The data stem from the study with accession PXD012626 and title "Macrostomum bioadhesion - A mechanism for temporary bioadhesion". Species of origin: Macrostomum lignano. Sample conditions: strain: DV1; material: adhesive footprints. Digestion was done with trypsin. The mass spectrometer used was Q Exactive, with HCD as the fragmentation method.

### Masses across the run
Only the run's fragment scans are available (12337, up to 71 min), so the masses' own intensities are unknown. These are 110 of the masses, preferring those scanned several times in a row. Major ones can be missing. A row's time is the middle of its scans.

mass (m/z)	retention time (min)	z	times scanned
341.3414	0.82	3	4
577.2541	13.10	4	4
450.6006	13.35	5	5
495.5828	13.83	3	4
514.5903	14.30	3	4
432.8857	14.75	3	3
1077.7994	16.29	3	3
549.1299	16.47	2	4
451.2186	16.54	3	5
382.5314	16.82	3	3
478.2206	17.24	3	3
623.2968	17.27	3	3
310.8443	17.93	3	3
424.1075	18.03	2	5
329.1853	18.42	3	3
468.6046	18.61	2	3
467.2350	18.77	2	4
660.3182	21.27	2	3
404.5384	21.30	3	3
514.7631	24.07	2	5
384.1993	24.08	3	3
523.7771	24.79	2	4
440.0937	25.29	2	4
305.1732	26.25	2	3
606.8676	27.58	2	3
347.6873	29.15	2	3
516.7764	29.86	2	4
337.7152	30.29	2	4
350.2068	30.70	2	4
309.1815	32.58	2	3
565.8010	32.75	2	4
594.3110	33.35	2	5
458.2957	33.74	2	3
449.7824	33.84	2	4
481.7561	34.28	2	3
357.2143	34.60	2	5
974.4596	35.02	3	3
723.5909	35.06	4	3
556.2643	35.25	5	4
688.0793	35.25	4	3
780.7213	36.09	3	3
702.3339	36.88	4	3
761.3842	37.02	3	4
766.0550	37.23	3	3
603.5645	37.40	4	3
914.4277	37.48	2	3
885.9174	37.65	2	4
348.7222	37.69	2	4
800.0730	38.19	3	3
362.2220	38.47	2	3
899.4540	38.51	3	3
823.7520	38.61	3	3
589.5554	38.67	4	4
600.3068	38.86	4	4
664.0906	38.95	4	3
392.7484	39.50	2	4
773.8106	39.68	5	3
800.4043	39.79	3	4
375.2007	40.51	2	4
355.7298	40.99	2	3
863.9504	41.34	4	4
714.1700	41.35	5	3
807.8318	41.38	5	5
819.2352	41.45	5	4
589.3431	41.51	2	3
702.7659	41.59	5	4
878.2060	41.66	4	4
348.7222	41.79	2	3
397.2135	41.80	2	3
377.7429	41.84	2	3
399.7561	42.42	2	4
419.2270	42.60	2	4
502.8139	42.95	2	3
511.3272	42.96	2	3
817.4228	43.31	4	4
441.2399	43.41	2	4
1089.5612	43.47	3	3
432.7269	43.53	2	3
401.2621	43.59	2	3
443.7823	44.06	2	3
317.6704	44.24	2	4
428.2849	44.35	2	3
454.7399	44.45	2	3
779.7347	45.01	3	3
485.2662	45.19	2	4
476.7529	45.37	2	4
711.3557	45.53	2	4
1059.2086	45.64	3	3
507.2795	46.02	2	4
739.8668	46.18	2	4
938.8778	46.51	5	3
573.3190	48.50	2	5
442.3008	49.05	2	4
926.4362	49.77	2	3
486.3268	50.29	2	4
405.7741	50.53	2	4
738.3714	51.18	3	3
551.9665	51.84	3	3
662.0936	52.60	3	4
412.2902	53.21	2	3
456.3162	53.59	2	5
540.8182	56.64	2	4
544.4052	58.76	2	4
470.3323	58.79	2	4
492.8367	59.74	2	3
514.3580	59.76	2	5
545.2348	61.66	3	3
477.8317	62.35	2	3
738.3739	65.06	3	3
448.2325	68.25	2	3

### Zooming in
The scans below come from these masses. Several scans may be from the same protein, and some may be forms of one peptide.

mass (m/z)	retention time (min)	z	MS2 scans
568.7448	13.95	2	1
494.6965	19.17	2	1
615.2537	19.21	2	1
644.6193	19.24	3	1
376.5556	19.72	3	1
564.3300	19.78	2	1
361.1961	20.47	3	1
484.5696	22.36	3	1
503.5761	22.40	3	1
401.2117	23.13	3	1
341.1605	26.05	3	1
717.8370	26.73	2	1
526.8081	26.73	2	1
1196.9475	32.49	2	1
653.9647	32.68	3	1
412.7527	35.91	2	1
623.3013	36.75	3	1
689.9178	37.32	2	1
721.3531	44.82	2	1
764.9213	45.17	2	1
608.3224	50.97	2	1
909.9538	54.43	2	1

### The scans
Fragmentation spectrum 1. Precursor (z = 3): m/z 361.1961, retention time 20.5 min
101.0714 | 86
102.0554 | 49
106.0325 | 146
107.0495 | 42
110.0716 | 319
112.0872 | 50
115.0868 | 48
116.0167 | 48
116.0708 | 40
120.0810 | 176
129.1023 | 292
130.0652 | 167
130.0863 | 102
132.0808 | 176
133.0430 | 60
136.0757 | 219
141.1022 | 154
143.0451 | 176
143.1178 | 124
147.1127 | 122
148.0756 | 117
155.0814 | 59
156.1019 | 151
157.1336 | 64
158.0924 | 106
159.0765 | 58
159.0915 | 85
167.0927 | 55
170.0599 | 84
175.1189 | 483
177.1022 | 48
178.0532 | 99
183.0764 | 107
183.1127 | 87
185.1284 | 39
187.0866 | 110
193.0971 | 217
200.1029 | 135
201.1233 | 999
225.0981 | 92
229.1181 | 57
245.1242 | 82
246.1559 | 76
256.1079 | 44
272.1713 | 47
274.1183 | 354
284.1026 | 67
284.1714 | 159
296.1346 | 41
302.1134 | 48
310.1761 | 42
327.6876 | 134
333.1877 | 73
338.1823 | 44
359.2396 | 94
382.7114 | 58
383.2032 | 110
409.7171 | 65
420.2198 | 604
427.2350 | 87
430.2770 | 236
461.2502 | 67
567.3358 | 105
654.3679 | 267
Annotation: 101.0714 imm Q, 110.0716 imm H, 112.0872 imm R-NH3, 158.0924 y1-NH3, 175.1189 y1, 201.1233 a2, 229.1181 b2, 246.1559 y2, 284.1714 y5++, 296.1346 int. SHA, 327.6876 y6++, 359.2396 y3, 382.7114 y7-H2O++, 383.2032 y7-NH3++, 427.2350 y8++, 430.2770 y4, 567.3358 y5, 654.3679 y6
Peptide: DIAQSHAIAR
Match probability: 99%
From: Glutathione transferase (BOX15_Mlig002604g2, A0A267E5Q1)

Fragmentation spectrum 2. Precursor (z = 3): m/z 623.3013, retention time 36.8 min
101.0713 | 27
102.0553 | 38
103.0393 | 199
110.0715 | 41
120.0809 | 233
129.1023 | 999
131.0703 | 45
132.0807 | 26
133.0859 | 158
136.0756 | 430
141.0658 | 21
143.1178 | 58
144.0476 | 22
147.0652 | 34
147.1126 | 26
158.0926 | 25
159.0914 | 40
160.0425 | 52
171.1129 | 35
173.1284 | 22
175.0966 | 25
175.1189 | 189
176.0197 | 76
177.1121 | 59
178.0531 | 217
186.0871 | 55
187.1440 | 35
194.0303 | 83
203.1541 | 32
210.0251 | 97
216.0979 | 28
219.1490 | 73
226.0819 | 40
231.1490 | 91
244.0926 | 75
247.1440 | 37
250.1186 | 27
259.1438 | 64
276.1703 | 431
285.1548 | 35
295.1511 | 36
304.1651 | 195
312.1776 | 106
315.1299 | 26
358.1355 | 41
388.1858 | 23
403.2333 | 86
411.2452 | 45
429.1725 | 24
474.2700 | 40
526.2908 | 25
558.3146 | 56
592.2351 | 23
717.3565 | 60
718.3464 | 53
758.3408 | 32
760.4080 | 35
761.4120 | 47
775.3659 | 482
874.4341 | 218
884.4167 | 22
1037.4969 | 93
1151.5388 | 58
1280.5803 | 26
Annotation: 102.0553 imm E, 110.0715 imm H, 120.0809 imm F, 129.1023 a2, 136.0756 imm Y, 143.1178 int. VA-CO, 158.0926 y1-NH3, 171.1129 int. VA, 175.1189 y1, 186.0871 int. AN, 216.0979 int. NE-CO, 219.1490 int. VF-CO, 226.0819 int. NE-H2O, 244.0926 int. NE, 247.1440 int. VF, 276.1703 a3, 285.1548 int. VAN, 295.1511 y2-NH3, 304.1651 b3, 312.1776 y2, 315.1299 int. ANE, 358.1355 int. NEN, 388.1858 y6++, 403.2333 b4, 411.2452 y3, 429.1725 int. ANEN, 474.2700 b5, 558.3146 y4, 717.3565 b7, 718.3464 y5, 758.3408 y6-NH3, 775.3659 y6, 874.4341 y7, 1037.4969 y8, 1151.5388 y9, 1280.5803 y10
Peptide: GVFVANENYVGC[Carbamidomethyl]FVHR
Match probability: 99%
From: WSC domain-containing protein (BOX15_Mlig020751g3, A0A267H1W5)

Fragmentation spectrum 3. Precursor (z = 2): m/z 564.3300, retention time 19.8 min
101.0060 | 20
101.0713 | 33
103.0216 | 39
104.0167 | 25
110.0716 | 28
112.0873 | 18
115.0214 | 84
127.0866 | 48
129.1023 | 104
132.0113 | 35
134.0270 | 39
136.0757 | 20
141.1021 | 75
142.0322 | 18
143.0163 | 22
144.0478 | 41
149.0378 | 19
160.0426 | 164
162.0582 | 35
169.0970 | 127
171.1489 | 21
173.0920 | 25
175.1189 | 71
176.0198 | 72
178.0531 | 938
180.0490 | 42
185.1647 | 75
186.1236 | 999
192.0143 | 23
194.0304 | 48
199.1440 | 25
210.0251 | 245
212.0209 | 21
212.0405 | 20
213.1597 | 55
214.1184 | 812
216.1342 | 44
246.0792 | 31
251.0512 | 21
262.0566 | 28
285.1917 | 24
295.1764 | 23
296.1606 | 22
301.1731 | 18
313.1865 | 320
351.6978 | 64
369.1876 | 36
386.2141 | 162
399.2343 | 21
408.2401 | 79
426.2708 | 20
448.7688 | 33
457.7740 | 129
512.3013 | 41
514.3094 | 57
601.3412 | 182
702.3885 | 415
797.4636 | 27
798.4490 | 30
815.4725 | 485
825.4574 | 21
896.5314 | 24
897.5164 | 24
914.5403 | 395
Annotation: 112.0873 imm R-NH3, 171.1489 int. VV-CO, 175.1189 y1, 185.1647 int. VL-CO, 186.1236 a2, 199.1440 int. VV, 213.1597 int. VL, 214.1184 b2, 216.1342 int. SK, 285.1917 a3, 295.1764 b3-H2O, 296.1606 b3-NH3, 301.1731 y5++, 313.1865 b3, 351.6978 y6++, 369.1876 y3-NH3, 386.2141 y3, 399.2343 y7-H2O++, 408.2401 y7++, 426.2708 b4, 448.7688 y8-H2O++, 457.7740 y8++, 514.3094 y4, 601.3412 y5, 702.3885 y6, 797.4636 y7-H2O, 798.4490 y7-NH3, 815.4725 y7, 896.5314 y8-H2O, 897.5164 y8-NH3, 914.5403 y8
Peptide: NVVLTSKPNR
Match probability: 99%
From: Uncharacterized protein (BOX15_Mlig007489g2, A0A267ETH5)

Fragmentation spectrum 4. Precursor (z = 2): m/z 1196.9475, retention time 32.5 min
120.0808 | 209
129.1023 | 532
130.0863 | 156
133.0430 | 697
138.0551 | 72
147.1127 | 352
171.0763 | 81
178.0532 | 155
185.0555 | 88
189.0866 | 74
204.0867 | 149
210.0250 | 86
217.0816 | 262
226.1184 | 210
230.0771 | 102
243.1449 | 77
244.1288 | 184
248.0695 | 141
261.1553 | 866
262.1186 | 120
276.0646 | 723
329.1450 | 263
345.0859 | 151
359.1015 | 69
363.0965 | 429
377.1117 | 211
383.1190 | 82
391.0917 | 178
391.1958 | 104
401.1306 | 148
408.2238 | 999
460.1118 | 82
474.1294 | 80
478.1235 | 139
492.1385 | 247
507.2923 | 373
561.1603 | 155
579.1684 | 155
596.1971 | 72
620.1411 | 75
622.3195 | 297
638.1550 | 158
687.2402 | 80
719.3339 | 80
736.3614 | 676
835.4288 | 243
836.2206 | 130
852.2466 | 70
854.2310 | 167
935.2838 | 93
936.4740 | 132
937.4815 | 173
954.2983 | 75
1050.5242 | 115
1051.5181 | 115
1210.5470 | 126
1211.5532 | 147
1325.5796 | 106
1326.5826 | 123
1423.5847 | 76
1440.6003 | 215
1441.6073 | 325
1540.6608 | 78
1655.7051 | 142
Annotation: 120.0808 imm F, 129.1023 y1-H2O, 130.0863 y1-NH3, 133.0430 imm C(cam), 147.1127 y1, 189.0866 a2, 217.0816 b2, 230.0771 int. ND, 243.1449 y2-H2O, 244.1288 y2-NH3, 248.0695 int. SC[Carbamidomethyl], 261.1553 y2, 262.1186 int. FN, 276.0646 int. DC[Carbamidomethyl], 329.1450 int. VND, 345.0859 int. C[Carbamidomethyl]DS-H2O, 359.1015 b3-H2O, 363.0965 int. C[Carbamidomethyl]DS, 377.1117 b3, 391.0917 int. DC[Carbamidomethyl]D, 391.1958 y3-NH3, 408.2238 y3, 474.1294 b4-H2O, 478.1235 int. DC[Carbamidomethyl]DS, 492.1385 b4, 507.2923 y4, 561.1603 b5-H2O, 579.1684 b5, 622.3195 y5, 719.3339 y6-NH3, 736.3614 y6, 835.4288 y7, 836.2206 b7-H2O, 854.2310 b7, 935.2838 b8-H2O, 936.4740 y8, 1050.5242 y9, 1210.5470 y10, 1211.5532 y10 iso1, 1325.5796 y11, 1326.5826 y11 iso1, 1423.5847 y12-NH3, 1440.6003 y12, 1441.6073 y12 iso1
Peptide: TDC[Carbamidomethyl]DSC[Carbamidomethyl]DVDDC[Carbamidomethyl]NTVNDVFNK
Match probability: 99%
From: Secreted protein (A0A1I8IYT8)

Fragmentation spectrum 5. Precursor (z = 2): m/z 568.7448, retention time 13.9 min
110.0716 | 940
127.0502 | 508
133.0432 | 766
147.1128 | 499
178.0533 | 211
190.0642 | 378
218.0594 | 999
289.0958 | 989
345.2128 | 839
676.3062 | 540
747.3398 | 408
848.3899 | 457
Annotation: 133.0432 a1, 147.1128 y1, 190.0642 a2, 218.0594 b2, 289.0958 b3, 345.2128 y3, 676.3062 y6, 747.3398 y7, 848.3899 y8
Peptide: C[Carbamidomethyl]GATAC[Carbamidomethyl]GNPTK
Match probability: 99%
From: Secreted protein (A0A1I8IYT8)

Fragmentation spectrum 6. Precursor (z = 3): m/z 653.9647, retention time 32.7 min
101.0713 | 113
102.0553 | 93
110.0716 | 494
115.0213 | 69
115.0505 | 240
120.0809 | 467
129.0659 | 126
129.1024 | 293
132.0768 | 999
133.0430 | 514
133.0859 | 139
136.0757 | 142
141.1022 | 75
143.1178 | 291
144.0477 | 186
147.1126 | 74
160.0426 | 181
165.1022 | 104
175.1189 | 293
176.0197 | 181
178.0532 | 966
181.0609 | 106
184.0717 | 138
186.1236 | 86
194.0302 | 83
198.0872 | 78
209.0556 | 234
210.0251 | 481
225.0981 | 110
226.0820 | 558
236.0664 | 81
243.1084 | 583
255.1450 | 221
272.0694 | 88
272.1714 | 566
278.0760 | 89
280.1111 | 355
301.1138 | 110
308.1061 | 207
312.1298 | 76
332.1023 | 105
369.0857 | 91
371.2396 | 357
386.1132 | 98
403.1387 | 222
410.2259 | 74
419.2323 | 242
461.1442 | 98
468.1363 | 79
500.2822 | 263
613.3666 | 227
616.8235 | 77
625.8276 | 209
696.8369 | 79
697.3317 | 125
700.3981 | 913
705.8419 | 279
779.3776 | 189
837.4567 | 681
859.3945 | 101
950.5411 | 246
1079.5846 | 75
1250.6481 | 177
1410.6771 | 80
Annotation: 101.0713 imm Q, 102.0553 imm E, 110.0716 imm H, 120.0809 imm F, 133.0430 imm C(cam), 175.1189 y1, 186.1236 y3++, 225.0981 b2-H2O, 226.0820 b2-NH3, 243.1084 b2, 255.1450 y2-NH3, 272.1714 y2, 280.1111 int. C[Carbamidomethyl]F-CO, 301.1138 int. GNE, 308.1061 int. C[Carbamidomethyl]F, 332.1023 int. C[Carbamidomethyl]GN, 371.2396 y3, 386.1132 b3-NH3, 403.1387 b3, 410.2259 y7-H2O++, 419.2323 y7++, 461.1442 int. C[Carbamidomethyl]GNE, 468.1363 int. C[Carbamidomethyl]FC[Carbamidomethyl], 500.2822 y4, 613.3666 y5, 616.8235 y11-H2O++, 625.8276 y11++, 696.8369 y12-H2O++, 697.3317 y12-NH3++, 700.3981 y6, 705.8419 y12++, 779.3776 y13++, 837.4567 y7, 859.3945 y14++, 950.5411 y8, 1079.5846 y9, 1250.6481 y11, 1410.6771 y12
Peptide: NQC[Carbamidomethyl]FC[Carbamidomethyl]GNELHSIEVPR
Match probability: 99%
From: WSC domain-containing protein (BOX15_Mlig020751g3, A0A267H1W5)

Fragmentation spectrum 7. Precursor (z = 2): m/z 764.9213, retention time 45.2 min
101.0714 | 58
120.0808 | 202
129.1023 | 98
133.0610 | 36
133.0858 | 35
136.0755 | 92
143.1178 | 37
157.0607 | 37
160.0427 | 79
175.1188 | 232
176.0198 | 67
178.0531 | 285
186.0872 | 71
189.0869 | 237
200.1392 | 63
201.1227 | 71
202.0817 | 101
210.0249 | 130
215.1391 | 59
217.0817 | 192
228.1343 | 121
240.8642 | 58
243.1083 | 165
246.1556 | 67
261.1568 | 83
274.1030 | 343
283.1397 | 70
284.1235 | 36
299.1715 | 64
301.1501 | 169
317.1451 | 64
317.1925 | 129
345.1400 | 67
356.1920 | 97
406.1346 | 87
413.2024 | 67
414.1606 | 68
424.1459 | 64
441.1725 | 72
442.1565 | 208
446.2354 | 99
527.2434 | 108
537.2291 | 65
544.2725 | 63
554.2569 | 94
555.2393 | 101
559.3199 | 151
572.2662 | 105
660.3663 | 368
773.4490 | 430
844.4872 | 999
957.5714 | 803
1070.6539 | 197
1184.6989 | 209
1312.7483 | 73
Annotation: 175.1188 y1, 186.0872 int. AN, 189.0869 a2, 200.1392 int. NL-CO, 215.1391 int. LT, 217.0817 b2, 228.1343 int. NL, 243.1083 int. GAN, 246.1556 y2, 274.1030 b3, 299.1715 int. ANL, 317.1451 a4, 317.1925 y3, 345.1400 b4, 356.1920 int. GANL, 441.1725 b5-H2O, 442.1565 b5-NH3, 446.2354 y4, 544.2725 a6, 554.2569 b6-H2O, 555.2393 b6-NH3, 559.3199 y5, 572.2662 b6, 660.3663 y6, 773.4490 y7, 844.4872 y8, 957.5714 y9, 1070.6539 y10, 1184.6989 y11, 1312.7483 y13
Peptide: SEGANLLALTIEAAR
Match probability: 99%
From: methylmalonyl-CoA mutase (A0A1I8GLJ5)

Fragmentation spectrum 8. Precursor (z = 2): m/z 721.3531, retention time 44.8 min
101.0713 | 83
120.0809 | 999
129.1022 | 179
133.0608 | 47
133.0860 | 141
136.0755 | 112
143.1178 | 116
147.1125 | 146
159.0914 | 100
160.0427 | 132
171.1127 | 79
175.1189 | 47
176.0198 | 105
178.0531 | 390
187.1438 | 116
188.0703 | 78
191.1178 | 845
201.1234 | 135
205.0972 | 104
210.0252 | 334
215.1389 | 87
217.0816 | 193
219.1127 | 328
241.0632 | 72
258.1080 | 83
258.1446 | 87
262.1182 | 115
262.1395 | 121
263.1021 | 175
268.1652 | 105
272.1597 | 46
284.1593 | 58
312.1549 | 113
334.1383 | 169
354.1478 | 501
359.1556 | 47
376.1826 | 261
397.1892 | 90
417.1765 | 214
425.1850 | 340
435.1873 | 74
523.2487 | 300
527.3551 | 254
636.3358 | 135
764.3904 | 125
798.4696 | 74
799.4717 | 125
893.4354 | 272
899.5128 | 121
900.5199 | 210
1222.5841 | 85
Annotation: 101.0713 imm Q, 120.0809 imm F, 129.1022 y1-H2O, 147.1125 y1, 187.1438 int. TI-CO, 191.1178 a2, 215.1389 int. TI, 217.0816 int. DT, 219.1127 b2, 258.1080 int. EQ, 262.1182 int. FN, 262.1395 y2, 263.1021 int. FD, 334.1383 b3, 359.1556 y3-NH3, 376.1826 y3, 417.1765 b4-H2O, 435.1873 b4, 523.2487 y4, 636.3358 y5, 764.3904 y6, 893.4354 y7, 1222.5841 y10
Peptide: AFDTIEQLFNDK at M+1
Match probability: 99%
From: Glutathione transferase (BOX15_Mlig002604g2, A0A267E5Q1)

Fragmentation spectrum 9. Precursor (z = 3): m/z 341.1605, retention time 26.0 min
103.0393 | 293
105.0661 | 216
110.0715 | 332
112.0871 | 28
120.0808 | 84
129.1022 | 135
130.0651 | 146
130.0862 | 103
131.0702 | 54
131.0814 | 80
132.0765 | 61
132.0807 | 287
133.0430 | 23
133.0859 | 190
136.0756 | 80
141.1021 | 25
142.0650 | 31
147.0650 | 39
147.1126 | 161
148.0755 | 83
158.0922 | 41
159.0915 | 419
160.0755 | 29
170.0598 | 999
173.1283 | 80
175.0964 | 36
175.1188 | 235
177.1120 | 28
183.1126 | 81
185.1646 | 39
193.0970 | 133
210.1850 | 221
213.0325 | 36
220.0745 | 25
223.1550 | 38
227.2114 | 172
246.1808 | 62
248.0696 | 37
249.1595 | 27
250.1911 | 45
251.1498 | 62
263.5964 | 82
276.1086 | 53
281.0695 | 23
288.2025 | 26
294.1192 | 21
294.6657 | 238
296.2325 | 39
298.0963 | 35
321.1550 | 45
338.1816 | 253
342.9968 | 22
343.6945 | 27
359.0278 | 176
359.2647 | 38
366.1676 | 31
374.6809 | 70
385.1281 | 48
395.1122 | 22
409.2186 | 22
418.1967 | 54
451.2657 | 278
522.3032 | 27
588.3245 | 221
Annotation: 110.0715 imm H, 112.0871 imm R-NH3, 133.0430 imm C(cam), 136.0756 imm Y, 158.0922 y1-NH3, 159.0915 imm W, 175.1188 y1, 294.6657 y4++, 321.1550 y2-NH3, 338.1816 y2, 366.1676 y5-NH3++, 374.6809 y5++, 385.1281 int. SC[Carbamidomethyl]H, 418.1967 y6++, 451.2657 y3, 588.3245 y4
Peptide: WSC[Carbamidomethyl]HLYR
Match probability: 99%
From: Uncharacterized protein (BOX15_Mlig007489g2, A0A267ETH5)

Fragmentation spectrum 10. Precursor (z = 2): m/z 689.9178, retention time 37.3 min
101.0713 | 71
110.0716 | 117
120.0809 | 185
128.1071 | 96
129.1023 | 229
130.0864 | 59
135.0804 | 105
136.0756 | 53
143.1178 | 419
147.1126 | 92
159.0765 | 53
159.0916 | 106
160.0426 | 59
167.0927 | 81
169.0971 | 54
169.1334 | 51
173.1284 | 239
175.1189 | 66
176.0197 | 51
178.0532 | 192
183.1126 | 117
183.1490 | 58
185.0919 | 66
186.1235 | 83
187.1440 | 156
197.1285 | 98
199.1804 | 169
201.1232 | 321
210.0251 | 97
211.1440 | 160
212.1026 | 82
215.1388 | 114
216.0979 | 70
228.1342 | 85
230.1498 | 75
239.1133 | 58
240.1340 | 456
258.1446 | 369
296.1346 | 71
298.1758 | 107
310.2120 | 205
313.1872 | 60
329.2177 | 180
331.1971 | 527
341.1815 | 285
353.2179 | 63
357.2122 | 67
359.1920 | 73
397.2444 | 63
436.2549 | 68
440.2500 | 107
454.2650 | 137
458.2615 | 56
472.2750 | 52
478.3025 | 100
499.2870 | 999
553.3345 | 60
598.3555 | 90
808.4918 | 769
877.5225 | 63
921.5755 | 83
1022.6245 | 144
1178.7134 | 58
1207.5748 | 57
Annotation: 129.1023 y1-H2O, 130.0864 y1-NH3, 147.1126 y1, 159.0765 int. TG, 169.0971 int. PA, 169.1334 int. VP-CO, 173.1284 a2, 183.1126 b2-H2O, 183.1490 int. IP-CO, 185.0919 int. PS, 187.1440 int. TI-CO, 197.1285 int. VP, 201.1232 b2, 211.1440 int. IP, 215.1388 int. TI, 230.1498 a3, 240.1340 b3-H2O, 258.1446 b3, 310.2120 int. PLV, 313.1872 y3-H2O, 329.2177 a4, 331.1971 y3, 357.2122 b4, 359.1920 int. TGVT, 440.2500 b5-H2O, 458.2615 b5, 478.3025 int. PLVPA, 499.2870 y5, 553.3345 b6-H2O, 598.3555 y6, 808.4918 y8, 921.5755 y9, 1022.6245 y10, 1178.7134 y12
Peptide: VTGVTIPLVPAPSK
Match probability: 99%
From: WSC domain-containing protein (BOX15_Mlig020751g3, A0A267H1W5)

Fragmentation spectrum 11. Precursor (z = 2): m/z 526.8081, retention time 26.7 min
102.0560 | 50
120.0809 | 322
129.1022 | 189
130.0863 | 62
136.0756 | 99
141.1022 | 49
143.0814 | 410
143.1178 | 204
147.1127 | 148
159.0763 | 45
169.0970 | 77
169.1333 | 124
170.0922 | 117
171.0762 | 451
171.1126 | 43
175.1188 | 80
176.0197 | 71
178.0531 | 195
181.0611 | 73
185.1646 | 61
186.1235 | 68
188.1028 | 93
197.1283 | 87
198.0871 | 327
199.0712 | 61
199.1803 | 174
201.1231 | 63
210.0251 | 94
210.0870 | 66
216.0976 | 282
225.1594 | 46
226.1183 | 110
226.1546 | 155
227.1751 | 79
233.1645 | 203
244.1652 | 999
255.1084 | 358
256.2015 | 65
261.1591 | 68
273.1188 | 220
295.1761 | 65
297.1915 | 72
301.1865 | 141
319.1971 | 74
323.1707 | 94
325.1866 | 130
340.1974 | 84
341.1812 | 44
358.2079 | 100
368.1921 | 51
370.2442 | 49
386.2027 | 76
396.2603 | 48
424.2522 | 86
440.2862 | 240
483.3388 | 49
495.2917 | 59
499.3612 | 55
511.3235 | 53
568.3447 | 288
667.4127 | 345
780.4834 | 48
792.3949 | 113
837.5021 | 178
Annotation: 129.1022 y1-H2O, 130.0863 y1-NH3, 147.1127 y1, 188.1028 a2, 198.0871 b2-H2O, 216.0976 b2, 226.1183 int. GAP, 226.1546 y2-H2O, 244.1652 y2, 255.1084 b3-H2O, 273.1188 b3, 325.1866 int. VGAP, 358.2079 a4, 368.1921 b4-H2O, 386.2027 b4, 440.2862 y4, 511.3235 y5, 568.3447 y6, 667.4127 y7
Peptide: [Carbamidomethyl]-GTGIVGAPVPK
Match probability: 70%
Other candidates: another sequence or form - 30%
From: Small ribosomal subunit protein uS5 (A0A1I8HXS2), if the peptide is right

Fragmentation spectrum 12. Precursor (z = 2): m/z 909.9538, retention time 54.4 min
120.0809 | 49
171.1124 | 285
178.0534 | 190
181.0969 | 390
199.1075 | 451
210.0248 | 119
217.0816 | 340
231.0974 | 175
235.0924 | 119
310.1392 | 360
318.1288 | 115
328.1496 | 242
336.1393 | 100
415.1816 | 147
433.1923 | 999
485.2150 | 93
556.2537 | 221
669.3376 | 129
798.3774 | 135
Annotation: 120.0809 imm F, 171.1124 int. PT-CO, 181.0969 int. PT-H2O, 199.1075 int. PT, 217.0816 y2-H2O, 231.0974 int. TE, 235.0924 y2, 310.1392 int. PTE-H2O, 318.1288 y3-H2O, 328.1496 int. PTE, 336.1393 y3, 415.1816 y4-H2O, 433.1923 y4, 485.2150 b5, 556.2537 b6, 669.3376 b7, 798.3774 b8
Peptide: C[Carbamidomethyl]GGPLAIEIFDLVPTES at M+1
Match probability: 90%
From: WSC domain-containing protein (BOX15_Mlig020751g3, A0A267H1W5)

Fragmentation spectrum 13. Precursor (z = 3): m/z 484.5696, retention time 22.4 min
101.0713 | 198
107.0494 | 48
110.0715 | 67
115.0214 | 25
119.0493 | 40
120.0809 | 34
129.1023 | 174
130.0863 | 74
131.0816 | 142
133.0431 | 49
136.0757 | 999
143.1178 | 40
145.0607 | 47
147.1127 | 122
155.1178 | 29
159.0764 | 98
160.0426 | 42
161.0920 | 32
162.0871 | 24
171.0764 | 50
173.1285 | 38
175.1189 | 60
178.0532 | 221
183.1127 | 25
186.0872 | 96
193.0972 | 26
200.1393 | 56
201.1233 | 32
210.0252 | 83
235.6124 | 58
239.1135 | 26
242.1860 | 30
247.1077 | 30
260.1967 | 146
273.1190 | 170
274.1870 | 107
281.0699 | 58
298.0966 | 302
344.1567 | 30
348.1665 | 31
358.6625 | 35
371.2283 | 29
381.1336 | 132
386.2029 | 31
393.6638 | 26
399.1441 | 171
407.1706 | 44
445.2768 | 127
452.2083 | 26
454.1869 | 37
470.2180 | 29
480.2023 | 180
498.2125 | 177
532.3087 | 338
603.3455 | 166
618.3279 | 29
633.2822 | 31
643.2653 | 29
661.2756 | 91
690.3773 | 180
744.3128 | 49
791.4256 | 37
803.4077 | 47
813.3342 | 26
Annotation: 101.0713 imm Q, 110.0715 imm H, 129.1023 y1-H2O, 130.0863 y1-NH3, 131.0816 int. SA-CO, 133.0431 a1, 136.0757 imm Y, 145.0607 int. SG, 147.1127 y1, 159.0764 int. SA, 173.1285 int. TV-CO, 183.1127 int. TV-H2O, 186.0872 int. GQ, 201.1233 int. TV, 239.1135 int. HT, 242.1860 y2-H2O, 260.1967 y2, 273.1190 int. SGQ, 298.0966 b2, 344.1567 int. ASGQ, 371.2283 y3-NH3, 381.1336 b3-H2O, 386.2029 int. SGQL, 399.1441 b3, 445.2768 y4, 470.2180 a4, 480.2023 b4-H2O, 498.2125 b4, 532.3087 y5, 603.3455 y6, 633.2822 a5, 643.2653 b5-H2O, 661.2756 b5, 690.3773 y7, 744.3128 b6-H2O, 791.4256 y8
Peptide: C[Carbamidomethyl]HTVYTSASGQLK
Match probability: 99%
From: Secreted protein (A0A1I8IYT8)

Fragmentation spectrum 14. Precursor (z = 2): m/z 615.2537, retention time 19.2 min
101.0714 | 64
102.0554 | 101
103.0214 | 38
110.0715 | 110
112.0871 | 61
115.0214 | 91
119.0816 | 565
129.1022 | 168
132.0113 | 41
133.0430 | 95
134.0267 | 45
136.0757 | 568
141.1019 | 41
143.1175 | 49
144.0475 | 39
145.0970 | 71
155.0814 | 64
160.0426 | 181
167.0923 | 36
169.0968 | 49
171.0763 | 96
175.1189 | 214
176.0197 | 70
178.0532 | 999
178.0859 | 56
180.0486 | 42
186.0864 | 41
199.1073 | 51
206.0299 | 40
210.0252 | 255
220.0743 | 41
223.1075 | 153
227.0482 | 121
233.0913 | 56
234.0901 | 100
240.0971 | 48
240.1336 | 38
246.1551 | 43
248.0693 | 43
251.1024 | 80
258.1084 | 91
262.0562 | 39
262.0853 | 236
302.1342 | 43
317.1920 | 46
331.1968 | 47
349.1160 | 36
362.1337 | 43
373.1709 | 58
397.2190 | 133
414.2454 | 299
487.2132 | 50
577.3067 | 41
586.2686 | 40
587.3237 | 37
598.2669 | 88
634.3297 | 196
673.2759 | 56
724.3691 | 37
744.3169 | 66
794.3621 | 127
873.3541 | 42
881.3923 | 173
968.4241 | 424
Annotation: 112.0871 imm R-NH3, 133.0430 imm C(cam), 136.0757 imm Y, 175.1189 y1, 234.0901 a2, 240.1336 int. PAA, 246.1551 y2, 262.0853 b2, 317.1920 y3, 349.1160 b3, 397.2190 y4-NH3, 414.2454 y4, 577.3067 y5, 634.3297 y6, 794.3621 y7, 881.3923 y8, 968.4241 y9
Peptide: TC[Carbamidomethyl]SSC[Carbamidomethyl]GYPAAR
Match probability: 99%
From: Ribosomal protein L37 (BOX15_Mlig000498g2, A0A267E9J8)

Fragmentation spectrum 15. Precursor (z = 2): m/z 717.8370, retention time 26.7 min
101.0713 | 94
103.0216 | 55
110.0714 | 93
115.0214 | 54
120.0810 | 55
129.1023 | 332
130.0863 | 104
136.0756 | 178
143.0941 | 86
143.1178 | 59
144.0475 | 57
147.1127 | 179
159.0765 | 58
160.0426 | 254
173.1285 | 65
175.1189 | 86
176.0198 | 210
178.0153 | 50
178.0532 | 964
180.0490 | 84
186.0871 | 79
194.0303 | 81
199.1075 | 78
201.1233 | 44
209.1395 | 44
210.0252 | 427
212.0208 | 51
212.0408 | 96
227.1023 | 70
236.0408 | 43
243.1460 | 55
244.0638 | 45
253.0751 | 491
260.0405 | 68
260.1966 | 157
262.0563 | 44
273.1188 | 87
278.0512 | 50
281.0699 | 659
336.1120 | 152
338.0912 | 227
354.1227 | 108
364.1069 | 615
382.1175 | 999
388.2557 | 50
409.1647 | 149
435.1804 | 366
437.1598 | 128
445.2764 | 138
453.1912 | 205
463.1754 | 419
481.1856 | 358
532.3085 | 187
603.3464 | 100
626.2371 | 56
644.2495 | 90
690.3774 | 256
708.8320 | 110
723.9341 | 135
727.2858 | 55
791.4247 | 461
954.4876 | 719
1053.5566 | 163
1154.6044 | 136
Against scan 13, the neutral mass is about 17.03 Da lighter. The peaks in common include that scan's y1, y2, y4, y5, y6, y7 and y8. Moved by the same mass: that scan's b2 to 281.0699, b3 to 382.1175, b4 to 481.1856, b5 to 644.2495.
Annotation: 101.0713 imm Q, 110.0714 imm H, 129.1023 y1-H2O, 130.0863 y1-NH3, 136.0756 imm Y, 147.1127 y1, 159.0765 int. SA, 173.1285 int. TV-CO, 186.0871 int. GQ, 201.1233 int. TV, 253.0751 a2, 260.1966 y2, 273.1188 int. SGQ, 281.0699 b2, 354.1227 a3, 364.1069 b3-H2O, 382.1175 b3, 388.2557 y3, 445.2764 y4, 453.1912 a4, 463.1754 b4-H2O, 481.1856 b4, 532.3085 y5, 603.3464 y6, 626.2371 b5-H2O, 644.2495 b5, 690.3774 y7, 708.8320 parent-H2O++, 727.2858 b6-H2O, 791.4247 y8, 954.4876 y9, 1053.5566 y10, 1154.6044 y11
Peptide: C[Pyro-carbamidomethyl]HTVYTSASGQLK
Match probability: 75%
Other candidates: another sequence or form - 25%
From: Secreted protein (A0A1I8IYT8), if the peptide is right

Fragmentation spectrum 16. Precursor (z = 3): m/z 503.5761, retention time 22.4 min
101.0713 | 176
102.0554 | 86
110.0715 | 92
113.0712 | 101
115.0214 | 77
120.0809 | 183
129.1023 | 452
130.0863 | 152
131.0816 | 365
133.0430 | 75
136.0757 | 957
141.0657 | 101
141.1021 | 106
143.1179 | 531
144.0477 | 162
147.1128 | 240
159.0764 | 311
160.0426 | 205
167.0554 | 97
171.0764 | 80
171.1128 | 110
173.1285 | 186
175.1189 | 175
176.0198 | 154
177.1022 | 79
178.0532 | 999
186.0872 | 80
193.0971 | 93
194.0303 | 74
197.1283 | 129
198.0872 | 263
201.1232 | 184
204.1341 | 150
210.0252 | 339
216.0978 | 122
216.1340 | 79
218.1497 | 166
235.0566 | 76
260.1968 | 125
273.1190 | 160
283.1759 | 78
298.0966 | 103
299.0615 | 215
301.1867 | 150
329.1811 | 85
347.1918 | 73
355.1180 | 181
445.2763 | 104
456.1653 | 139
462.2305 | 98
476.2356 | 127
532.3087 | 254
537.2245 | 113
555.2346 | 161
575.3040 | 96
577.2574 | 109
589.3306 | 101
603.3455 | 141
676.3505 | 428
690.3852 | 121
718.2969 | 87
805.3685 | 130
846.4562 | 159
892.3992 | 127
Annotation: 101.0713 imm Q, 110.0715 imm H, 129.1023 y1-H2O, 130.0863 y1-NH3, 133.0430 a1, 136.0757 imm Y, 147.1128 y1, 198.0872 int. ASG-H2O, 216.0978 int. ASG, 260.1968 y2, 273.1190 int. SGQ, 355.1180 b2, 445.2763 y4, 456.1653 b3, 532.3087 y5, 537.2245 b4-H2O, 555.2346 b4, 603.3455 y6, 718.2969 b5
Peptide: C[Carbamidomethyl]H[Carbamidomethyl]TVYTSASGQLK
Match probability: 40%
Other candidates: [Carbamidomethyl]-C[Carbamidomethyl]HTVYTSASGQLK - 35%; another sequence or form - 25%
From: Secreted protein (A0A1I8IYT8), if the peptide is right

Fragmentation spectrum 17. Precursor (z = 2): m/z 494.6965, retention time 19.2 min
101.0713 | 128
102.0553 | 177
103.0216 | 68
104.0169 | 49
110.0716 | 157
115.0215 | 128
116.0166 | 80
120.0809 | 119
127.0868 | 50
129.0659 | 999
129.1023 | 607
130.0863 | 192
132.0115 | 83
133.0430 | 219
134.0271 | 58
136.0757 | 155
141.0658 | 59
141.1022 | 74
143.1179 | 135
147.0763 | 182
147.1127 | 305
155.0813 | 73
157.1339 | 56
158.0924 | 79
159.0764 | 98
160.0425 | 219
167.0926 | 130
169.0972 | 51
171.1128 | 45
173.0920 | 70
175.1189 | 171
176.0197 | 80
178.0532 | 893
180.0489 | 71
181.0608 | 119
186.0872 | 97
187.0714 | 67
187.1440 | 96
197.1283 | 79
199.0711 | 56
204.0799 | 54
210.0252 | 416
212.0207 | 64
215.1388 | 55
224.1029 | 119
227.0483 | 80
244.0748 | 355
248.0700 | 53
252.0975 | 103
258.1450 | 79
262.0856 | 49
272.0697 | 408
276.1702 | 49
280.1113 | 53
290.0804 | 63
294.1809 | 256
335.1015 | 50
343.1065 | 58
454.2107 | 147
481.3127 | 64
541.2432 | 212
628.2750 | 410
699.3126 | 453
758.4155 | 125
Annotation: 102.0553 a1, 120.0809 imm F, 129.1023 y1-H2O, 130.0863 y1-NH3, 133.0430 imm C(cam), 147.1127 y1, 262.0856 a2, 272.0697 b2-H2O, 276.1702 y2-H2O, 290.0804 b2, 294.1809 y2, 335.1015 int. SSC[Carbamidomethyl], 343.1065 b3-H2O, 454.2107 y3, 541.2432 y4, 628.2750 y5, 699.3126 y6
Peptide: EC[Carbamidomethyl]ASSC[Carbamidomethyl]FK
Match probability: 99%
From: WSC domain-containing protein (BOX15_Mlig020751g3, A0A267H1W5)

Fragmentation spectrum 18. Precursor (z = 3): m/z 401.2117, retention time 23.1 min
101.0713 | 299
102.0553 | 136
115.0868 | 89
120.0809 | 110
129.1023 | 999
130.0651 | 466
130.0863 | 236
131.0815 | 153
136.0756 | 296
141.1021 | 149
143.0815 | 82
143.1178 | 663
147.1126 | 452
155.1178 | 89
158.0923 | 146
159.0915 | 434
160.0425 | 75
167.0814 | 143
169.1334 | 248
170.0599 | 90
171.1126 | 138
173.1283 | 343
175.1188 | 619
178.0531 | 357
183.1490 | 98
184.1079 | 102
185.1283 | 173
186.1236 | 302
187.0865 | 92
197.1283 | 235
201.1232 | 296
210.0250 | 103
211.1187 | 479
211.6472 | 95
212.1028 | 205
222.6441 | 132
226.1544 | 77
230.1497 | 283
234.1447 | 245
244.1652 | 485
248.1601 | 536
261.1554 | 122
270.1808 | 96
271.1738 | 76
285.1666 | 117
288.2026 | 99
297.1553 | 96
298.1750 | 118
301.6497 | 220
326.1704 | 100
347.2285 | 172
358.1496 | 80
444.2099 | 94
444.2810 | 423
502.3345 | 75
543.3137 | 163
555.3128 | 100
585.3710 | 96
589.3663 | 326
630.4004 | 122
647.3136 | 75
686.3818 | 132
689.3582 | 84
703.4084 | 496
Annotation: 101.0713 imm Q, 102.0553 imm E, 129.1023 y1-H2O, 130.0863 y1-NH3, 147.1126 y1, 159.0915 imm W, 186.1236 b2, 222.6441 y4++, 230.1497 y2-H2O, 248.1601 y2, 297.1553 b3-H2O, 298.1750 int. PVT, 347.2285 y3, 444.2099 b4, 444.2810 y4, 555.3128 y5-NH3
Peptide: GKEEWQPVTK
Match probability: 99%
From: Small ribosomal subunit protein uS5 (A0A1I8HXS2)

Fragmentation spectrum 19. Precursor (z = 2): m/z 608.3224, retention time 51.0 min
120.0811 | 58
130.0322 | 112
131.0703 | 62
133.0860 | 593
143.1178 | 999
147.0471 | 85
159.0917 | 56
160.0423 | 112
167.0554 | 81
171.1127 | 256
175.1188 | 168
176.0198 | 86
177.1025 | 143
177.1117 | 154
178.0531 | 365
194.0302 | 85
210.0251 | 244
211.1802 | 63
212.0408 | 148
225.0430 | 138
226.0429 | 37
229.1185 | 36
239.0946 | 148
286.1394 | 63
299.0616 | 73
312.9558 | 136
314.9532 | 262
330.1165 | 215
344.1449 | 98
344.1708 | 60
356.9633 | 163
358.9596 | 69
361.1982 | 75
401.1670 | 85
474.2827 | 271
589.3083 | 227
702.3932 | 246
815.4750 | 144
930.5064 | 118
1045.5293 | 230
Annotation: 143.1178 a2, 159.0917 imm W, 171.1127 b2, 175.1188 y1, 229.1185 int. ID, 286.1394 b3, 344.1449 int. IDD, 344.1708 y2-NH3, 361.1982 y2, 401.1670 b4, 474.2827 y3, 589.3083 y4, 702.3932 y5, 815.4750 y6, 930.5064 y7, 1045.5293 y8
Peptide: GIDDLLDLWR
Match probability: 99%
From: Spectrin beta chain (BOX15_Mlig013263g1, A0A267FG89)

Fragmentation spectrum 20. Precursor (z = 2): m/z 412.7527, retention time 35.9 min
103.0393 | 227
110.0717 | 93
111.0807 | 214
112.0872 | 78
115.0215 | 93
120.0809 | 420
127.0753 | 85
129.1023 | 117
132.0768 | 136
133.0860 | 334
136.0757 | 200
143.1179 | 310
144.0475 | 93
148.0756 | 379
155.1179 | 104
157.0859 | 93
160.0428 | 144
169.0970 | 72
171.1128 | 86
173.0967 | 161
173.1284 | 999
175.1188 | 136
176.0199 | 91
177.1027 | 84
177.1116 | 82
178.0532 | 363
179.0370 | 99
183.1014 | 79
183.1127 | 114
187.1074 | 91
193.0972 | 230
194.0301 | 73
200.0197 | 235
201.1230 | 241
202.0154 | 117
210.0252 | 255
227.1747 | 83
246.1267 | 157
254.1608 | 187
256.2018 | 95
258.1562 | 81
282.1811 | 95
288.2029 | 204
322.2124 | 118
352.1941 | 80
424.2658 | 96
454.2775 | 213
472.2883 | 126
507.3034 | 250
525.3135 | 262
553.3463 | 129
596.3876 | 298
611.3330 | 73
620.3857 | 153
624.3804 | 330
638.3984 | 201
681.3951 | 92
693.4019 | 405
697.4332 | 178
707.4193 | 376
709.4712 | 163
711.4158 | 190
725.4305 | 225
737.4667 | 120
Annotation: 112.0872 imm R-NH3, 169.0970 b2-H2O, 175.1188 y1, 187.1074 b2, 288.2029 y2, 638.3984 y6, 707.4193 y7-H2O, 725.4305 y7
Peptide: VSPGPVLR
Match probability: 15%
Other candidates: SVAILH[Carbamidomethyl]K - 10%; another sequence or form - 75%

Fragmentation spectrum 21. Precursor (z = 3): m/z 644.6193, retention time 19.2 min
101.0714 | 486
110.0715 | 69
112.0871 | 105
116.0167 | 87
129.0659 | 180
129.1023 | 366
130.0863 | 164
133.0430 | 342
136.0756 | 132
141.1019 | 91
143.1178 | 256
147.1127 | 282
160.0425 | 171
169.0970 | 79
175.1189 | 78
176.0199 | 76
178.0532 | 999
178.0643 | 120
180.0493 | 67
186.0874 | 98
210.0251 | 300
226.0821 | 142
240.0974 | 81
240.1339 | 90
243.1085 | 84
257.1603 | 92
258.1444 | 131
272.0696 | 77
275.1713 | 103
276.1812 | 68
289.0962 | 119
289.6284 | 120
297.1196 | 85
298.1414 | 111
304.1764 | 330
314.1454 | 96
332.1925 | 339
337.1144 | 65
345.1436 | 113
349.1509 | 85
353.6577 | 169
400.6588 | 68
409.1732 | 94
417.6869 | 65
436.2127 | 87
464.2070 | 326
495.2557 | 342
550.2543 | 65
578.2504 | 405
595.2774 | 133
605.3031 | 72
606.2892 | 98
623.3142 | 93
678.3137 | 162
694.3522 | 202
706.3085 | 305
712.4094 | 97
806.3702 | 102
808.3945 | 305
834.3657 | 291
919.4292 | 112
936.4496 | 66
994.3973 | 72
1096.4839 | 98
Annotation: 101.0714 imm Q, 112.0871 imm R-NH3, 129.1023 y1-H2O, 130.0863 y1-NH3, 133.0430 imm C(cam), 136.0756 imm Y, 147.1127 y1, 186.0874 int. NA, 243.1085 int. NQ, 257.1603 y2-H2O, 258.1444 y2-NH3, 275.1713 y2, 276.1812 a2, 289.0962 int. QC[Carbamidomethyl], 289.6284 b4++, 304.1764 b2, 314.1454 int. QNA, 332.1925 y3, 345.1436 b5-NH3++, 349.1509 int. QYG, 353.6577 b5++, 409.1732 b6-NH3++, 417.6869 b6++, 436.2127 a3, 464.2070 b3, 495.2557 y4, 550.2543 a4, 578.2504 b4, 606.2892 y5-NH3, 623.3142 y5, 678.3137 a5, 694.3522 y6, 706.3085 b5, 806.3702 a6, 808.3945 y7, 834.3657 b6, 919.4292 y8-NH3, 936.4496 y8, 994.3973 b7, 1096.4839 y9
Peptide: RFC[Carbamidomethyl]NQQC[Carbamidomethyl]QNAQYGQK at M+2
Match probability: 99%
From: WSC domain-containing protein (BOX15_Mlig020751g3, A0A267H1W5)

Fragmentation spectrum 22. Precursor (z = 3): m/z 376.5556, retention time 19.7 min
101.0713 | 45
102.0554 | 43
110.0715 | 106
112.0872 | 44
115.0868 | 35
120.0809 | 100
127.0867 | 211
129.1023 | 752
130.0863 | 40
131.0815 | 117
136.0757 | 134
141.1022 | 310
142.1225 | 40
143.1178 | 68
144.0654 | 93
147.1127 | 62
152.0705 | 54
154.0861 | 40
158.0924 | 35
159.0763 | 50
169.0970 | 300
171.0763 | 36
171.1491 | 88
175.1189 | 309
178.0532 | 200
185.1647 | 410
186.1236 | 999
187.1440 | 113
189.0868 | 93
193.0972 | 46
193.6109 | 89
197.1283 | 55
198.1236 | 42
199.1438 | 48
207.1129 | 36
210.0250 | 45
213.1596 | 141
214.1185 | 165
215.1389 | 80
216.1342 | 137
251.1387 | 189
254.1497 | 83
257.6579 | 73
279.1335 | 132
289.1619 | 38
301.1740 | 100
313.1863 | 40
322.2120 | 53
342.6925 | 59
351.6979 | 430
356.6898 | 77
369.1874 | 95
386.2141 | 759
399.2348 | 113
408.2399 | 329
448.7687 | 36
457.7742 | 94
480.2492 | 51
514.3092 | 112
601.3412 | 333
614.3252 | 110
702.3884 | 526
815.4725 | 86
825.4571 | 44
The same neutral mass as scan 3, in a different charge state and at about the same time. The peaks in common include that scan's y4, y5, y5++, y6, y6++, y7, y7++ and y8++.
Annotation: 112.0872 imm R-NH3, 158.0924 y1-NH3, 171.0763 int. TS-H2O, 171.1491 int. VV-CO, 175.1189 y1, 185.1647 int. VL-CO, 186.1236 a2, 187.1440 int. LT-CO, 189.0868 int. TS, 193.6109 y3++, 197.1283 int. LT-H2O, 198.1236 int. SK-H2O, 199.1438 int. VV, 213.1596 int. VL, 214.1185 b2, 215.1389 int. LT, 216.1342 int. SK, 257.6579 y4++, 289.1619 y2, 301.1740 y5++, 313.1863 b3, 342.6925 y6-H2O++, 351.6979 y6++, 369.1874 y3-NH3, 386.2141 y3, 399.2348 y7-H2O++, 408.2399 y7++, 448.7687 y8-H2O++, 457.7742 y8++, 514.3092 y4, 601.3412 y5, 702.3884 y6, 815.4725 y7
Peptide: NVVLTSKPNR
Match probability: 99%
From: Uncharacterized protein (BOX15_Mlig007489g2, A0A267ETH5)

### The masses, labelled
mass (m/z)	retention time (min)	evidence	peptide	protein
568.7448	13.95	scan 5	C[Carbamidomethyl]GATAC[Carbamidomethyl]GNPTK	Secreted protein (A0A1I8IYT8)
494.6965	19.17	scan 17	EC[Carbamidomethyl]ASSC[Carbamidomethyl]FK	WSC domain-containing protein (A0A267H1W5)
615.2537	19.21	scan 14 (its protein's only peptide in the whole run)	TC[Carbamidomethyl]SSC[Carbamidomethyl]GYPAAR	Ribosomal protein L37 (A0A267E9J8) (rests on one peptide)
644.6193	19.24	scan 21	RFC[Carbamidomethyl]NQQC[Carbamidomethyl]QNAQYGQK at M+2	WSC domain-containing protein (A0A267H1W5)
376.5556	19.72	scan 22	NVVLTSKPNR	Uncharacterized protein (A0A267ETH5)
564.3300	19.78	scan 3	NVVLTSKPNR	Uncharacterized protein (A0A267ETH5)
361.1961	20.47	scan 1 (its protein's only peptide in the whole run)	DIAQSHAIAR	Glutathione transferase (A0A267E5Q1) (rests on one peptide)
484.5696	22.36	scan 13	C[Carbamidomethyl]HTVYTSASGQLK	Secreted protein (A0A1I8IYT8)
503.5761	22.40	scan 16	C[Carbamidomethyl]H[Carbamidomethyl]TVYTSASGQLK (only a guess)	Secreted protein (A0A1I8IYT8), if the peptide is right
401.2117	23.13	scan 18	GKEEWQPVTK	Small ribosomal subunit protein uS5 (A0A1I8HXS2)
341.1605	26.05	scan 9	WSC[Carbamidomethyl]HLYR	Uncharacterized protein (A0A267ETH5)
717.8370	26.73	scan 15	C[Pyro-carbamidomethyl]HTVYTSASGQLK (uncertain)	Secreted protein (A0A1I8IYT8), if the peptide is right
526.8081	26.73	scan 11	[Carbamidomethyl]-GTGIVGAPVPK (uncertain)	Small ribosomal subunit protein uS5 (A0A1I8HXS2), if the peptide is right
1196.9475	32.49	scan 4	TDC[Carbamidomethyl]DSC[Carbamidomethyl]DVDDC[Carbamidomethyl]NTVNDVFNK	Secreted protein (A0A1I8IYT8)
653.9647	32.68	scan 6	NQC[Carbamidomethyl]FC[Carbamidomethyl]GNELHSIEVPR	WSC domain-containing protein (A0A267H1W5)
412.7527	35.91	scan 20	VSPGPVLR (only a guess)	-
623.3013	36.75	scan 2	GVFVANENYVGC[Carbamidomethyl]FVHR	WSC domain-containing protein (A0A267H1W5)
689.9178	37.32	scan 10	VTGVTIPLVPAPSK	WSC domain-containing protein (A0A267H1W5)
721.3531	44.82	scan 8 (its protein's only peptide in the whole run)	AFDTIEQLFNDK at M+1	Glutathione transferase (A0A267E5Q1) (rests on one peptide)
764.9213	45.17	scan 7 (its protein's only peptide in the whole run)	SEGANLLALTIEAAR	methylmalonyl-CoA mutase (A0A1I8GLJ5) (rests on one peptide)
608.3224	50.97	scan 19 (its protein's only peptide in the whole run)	GIDDLLDLWR	Spectrin beta chain (A0A267FG89) (rests on one peptide)
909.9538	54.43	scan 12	C[Carbamidomethyl]GGPLAIEIFDLVPTES at M+1	WSC domain-containing protein (A0A267H1W5)

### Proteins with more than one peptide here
- Scans 1 and 8: 2 peptides of Glutathione transferase (BOX15_Mlig002604g2, A0A267E5Q1). These scans cover residues 66-75 and 117-128 of its 210 residues.
- Scans 2, 6, 10, 12, 17 and 21: 6 peptides of WSC domain-containing protein (BOX15_Mlig020751g3, A0A267H1W5). These scans cover residues 16-31, 70-85, 111-124, 151-158 and 187-218 of its 218 residues.
- Scans 3, 9 and 22: 2 peptides of Uncharacterized protein (BOX15_Mlig007489g2, A0A267ETH5). These scans cover residues 702-708 and 1608-1617 of its 4021 residues.
- Scans 4, 5 and 13: 3 peptides of Secreted protein (A0A1I8IYT8). These scans cover residues 61-73 and 79-109 of its 453 residues. Scans 15 and 16 may belong here too.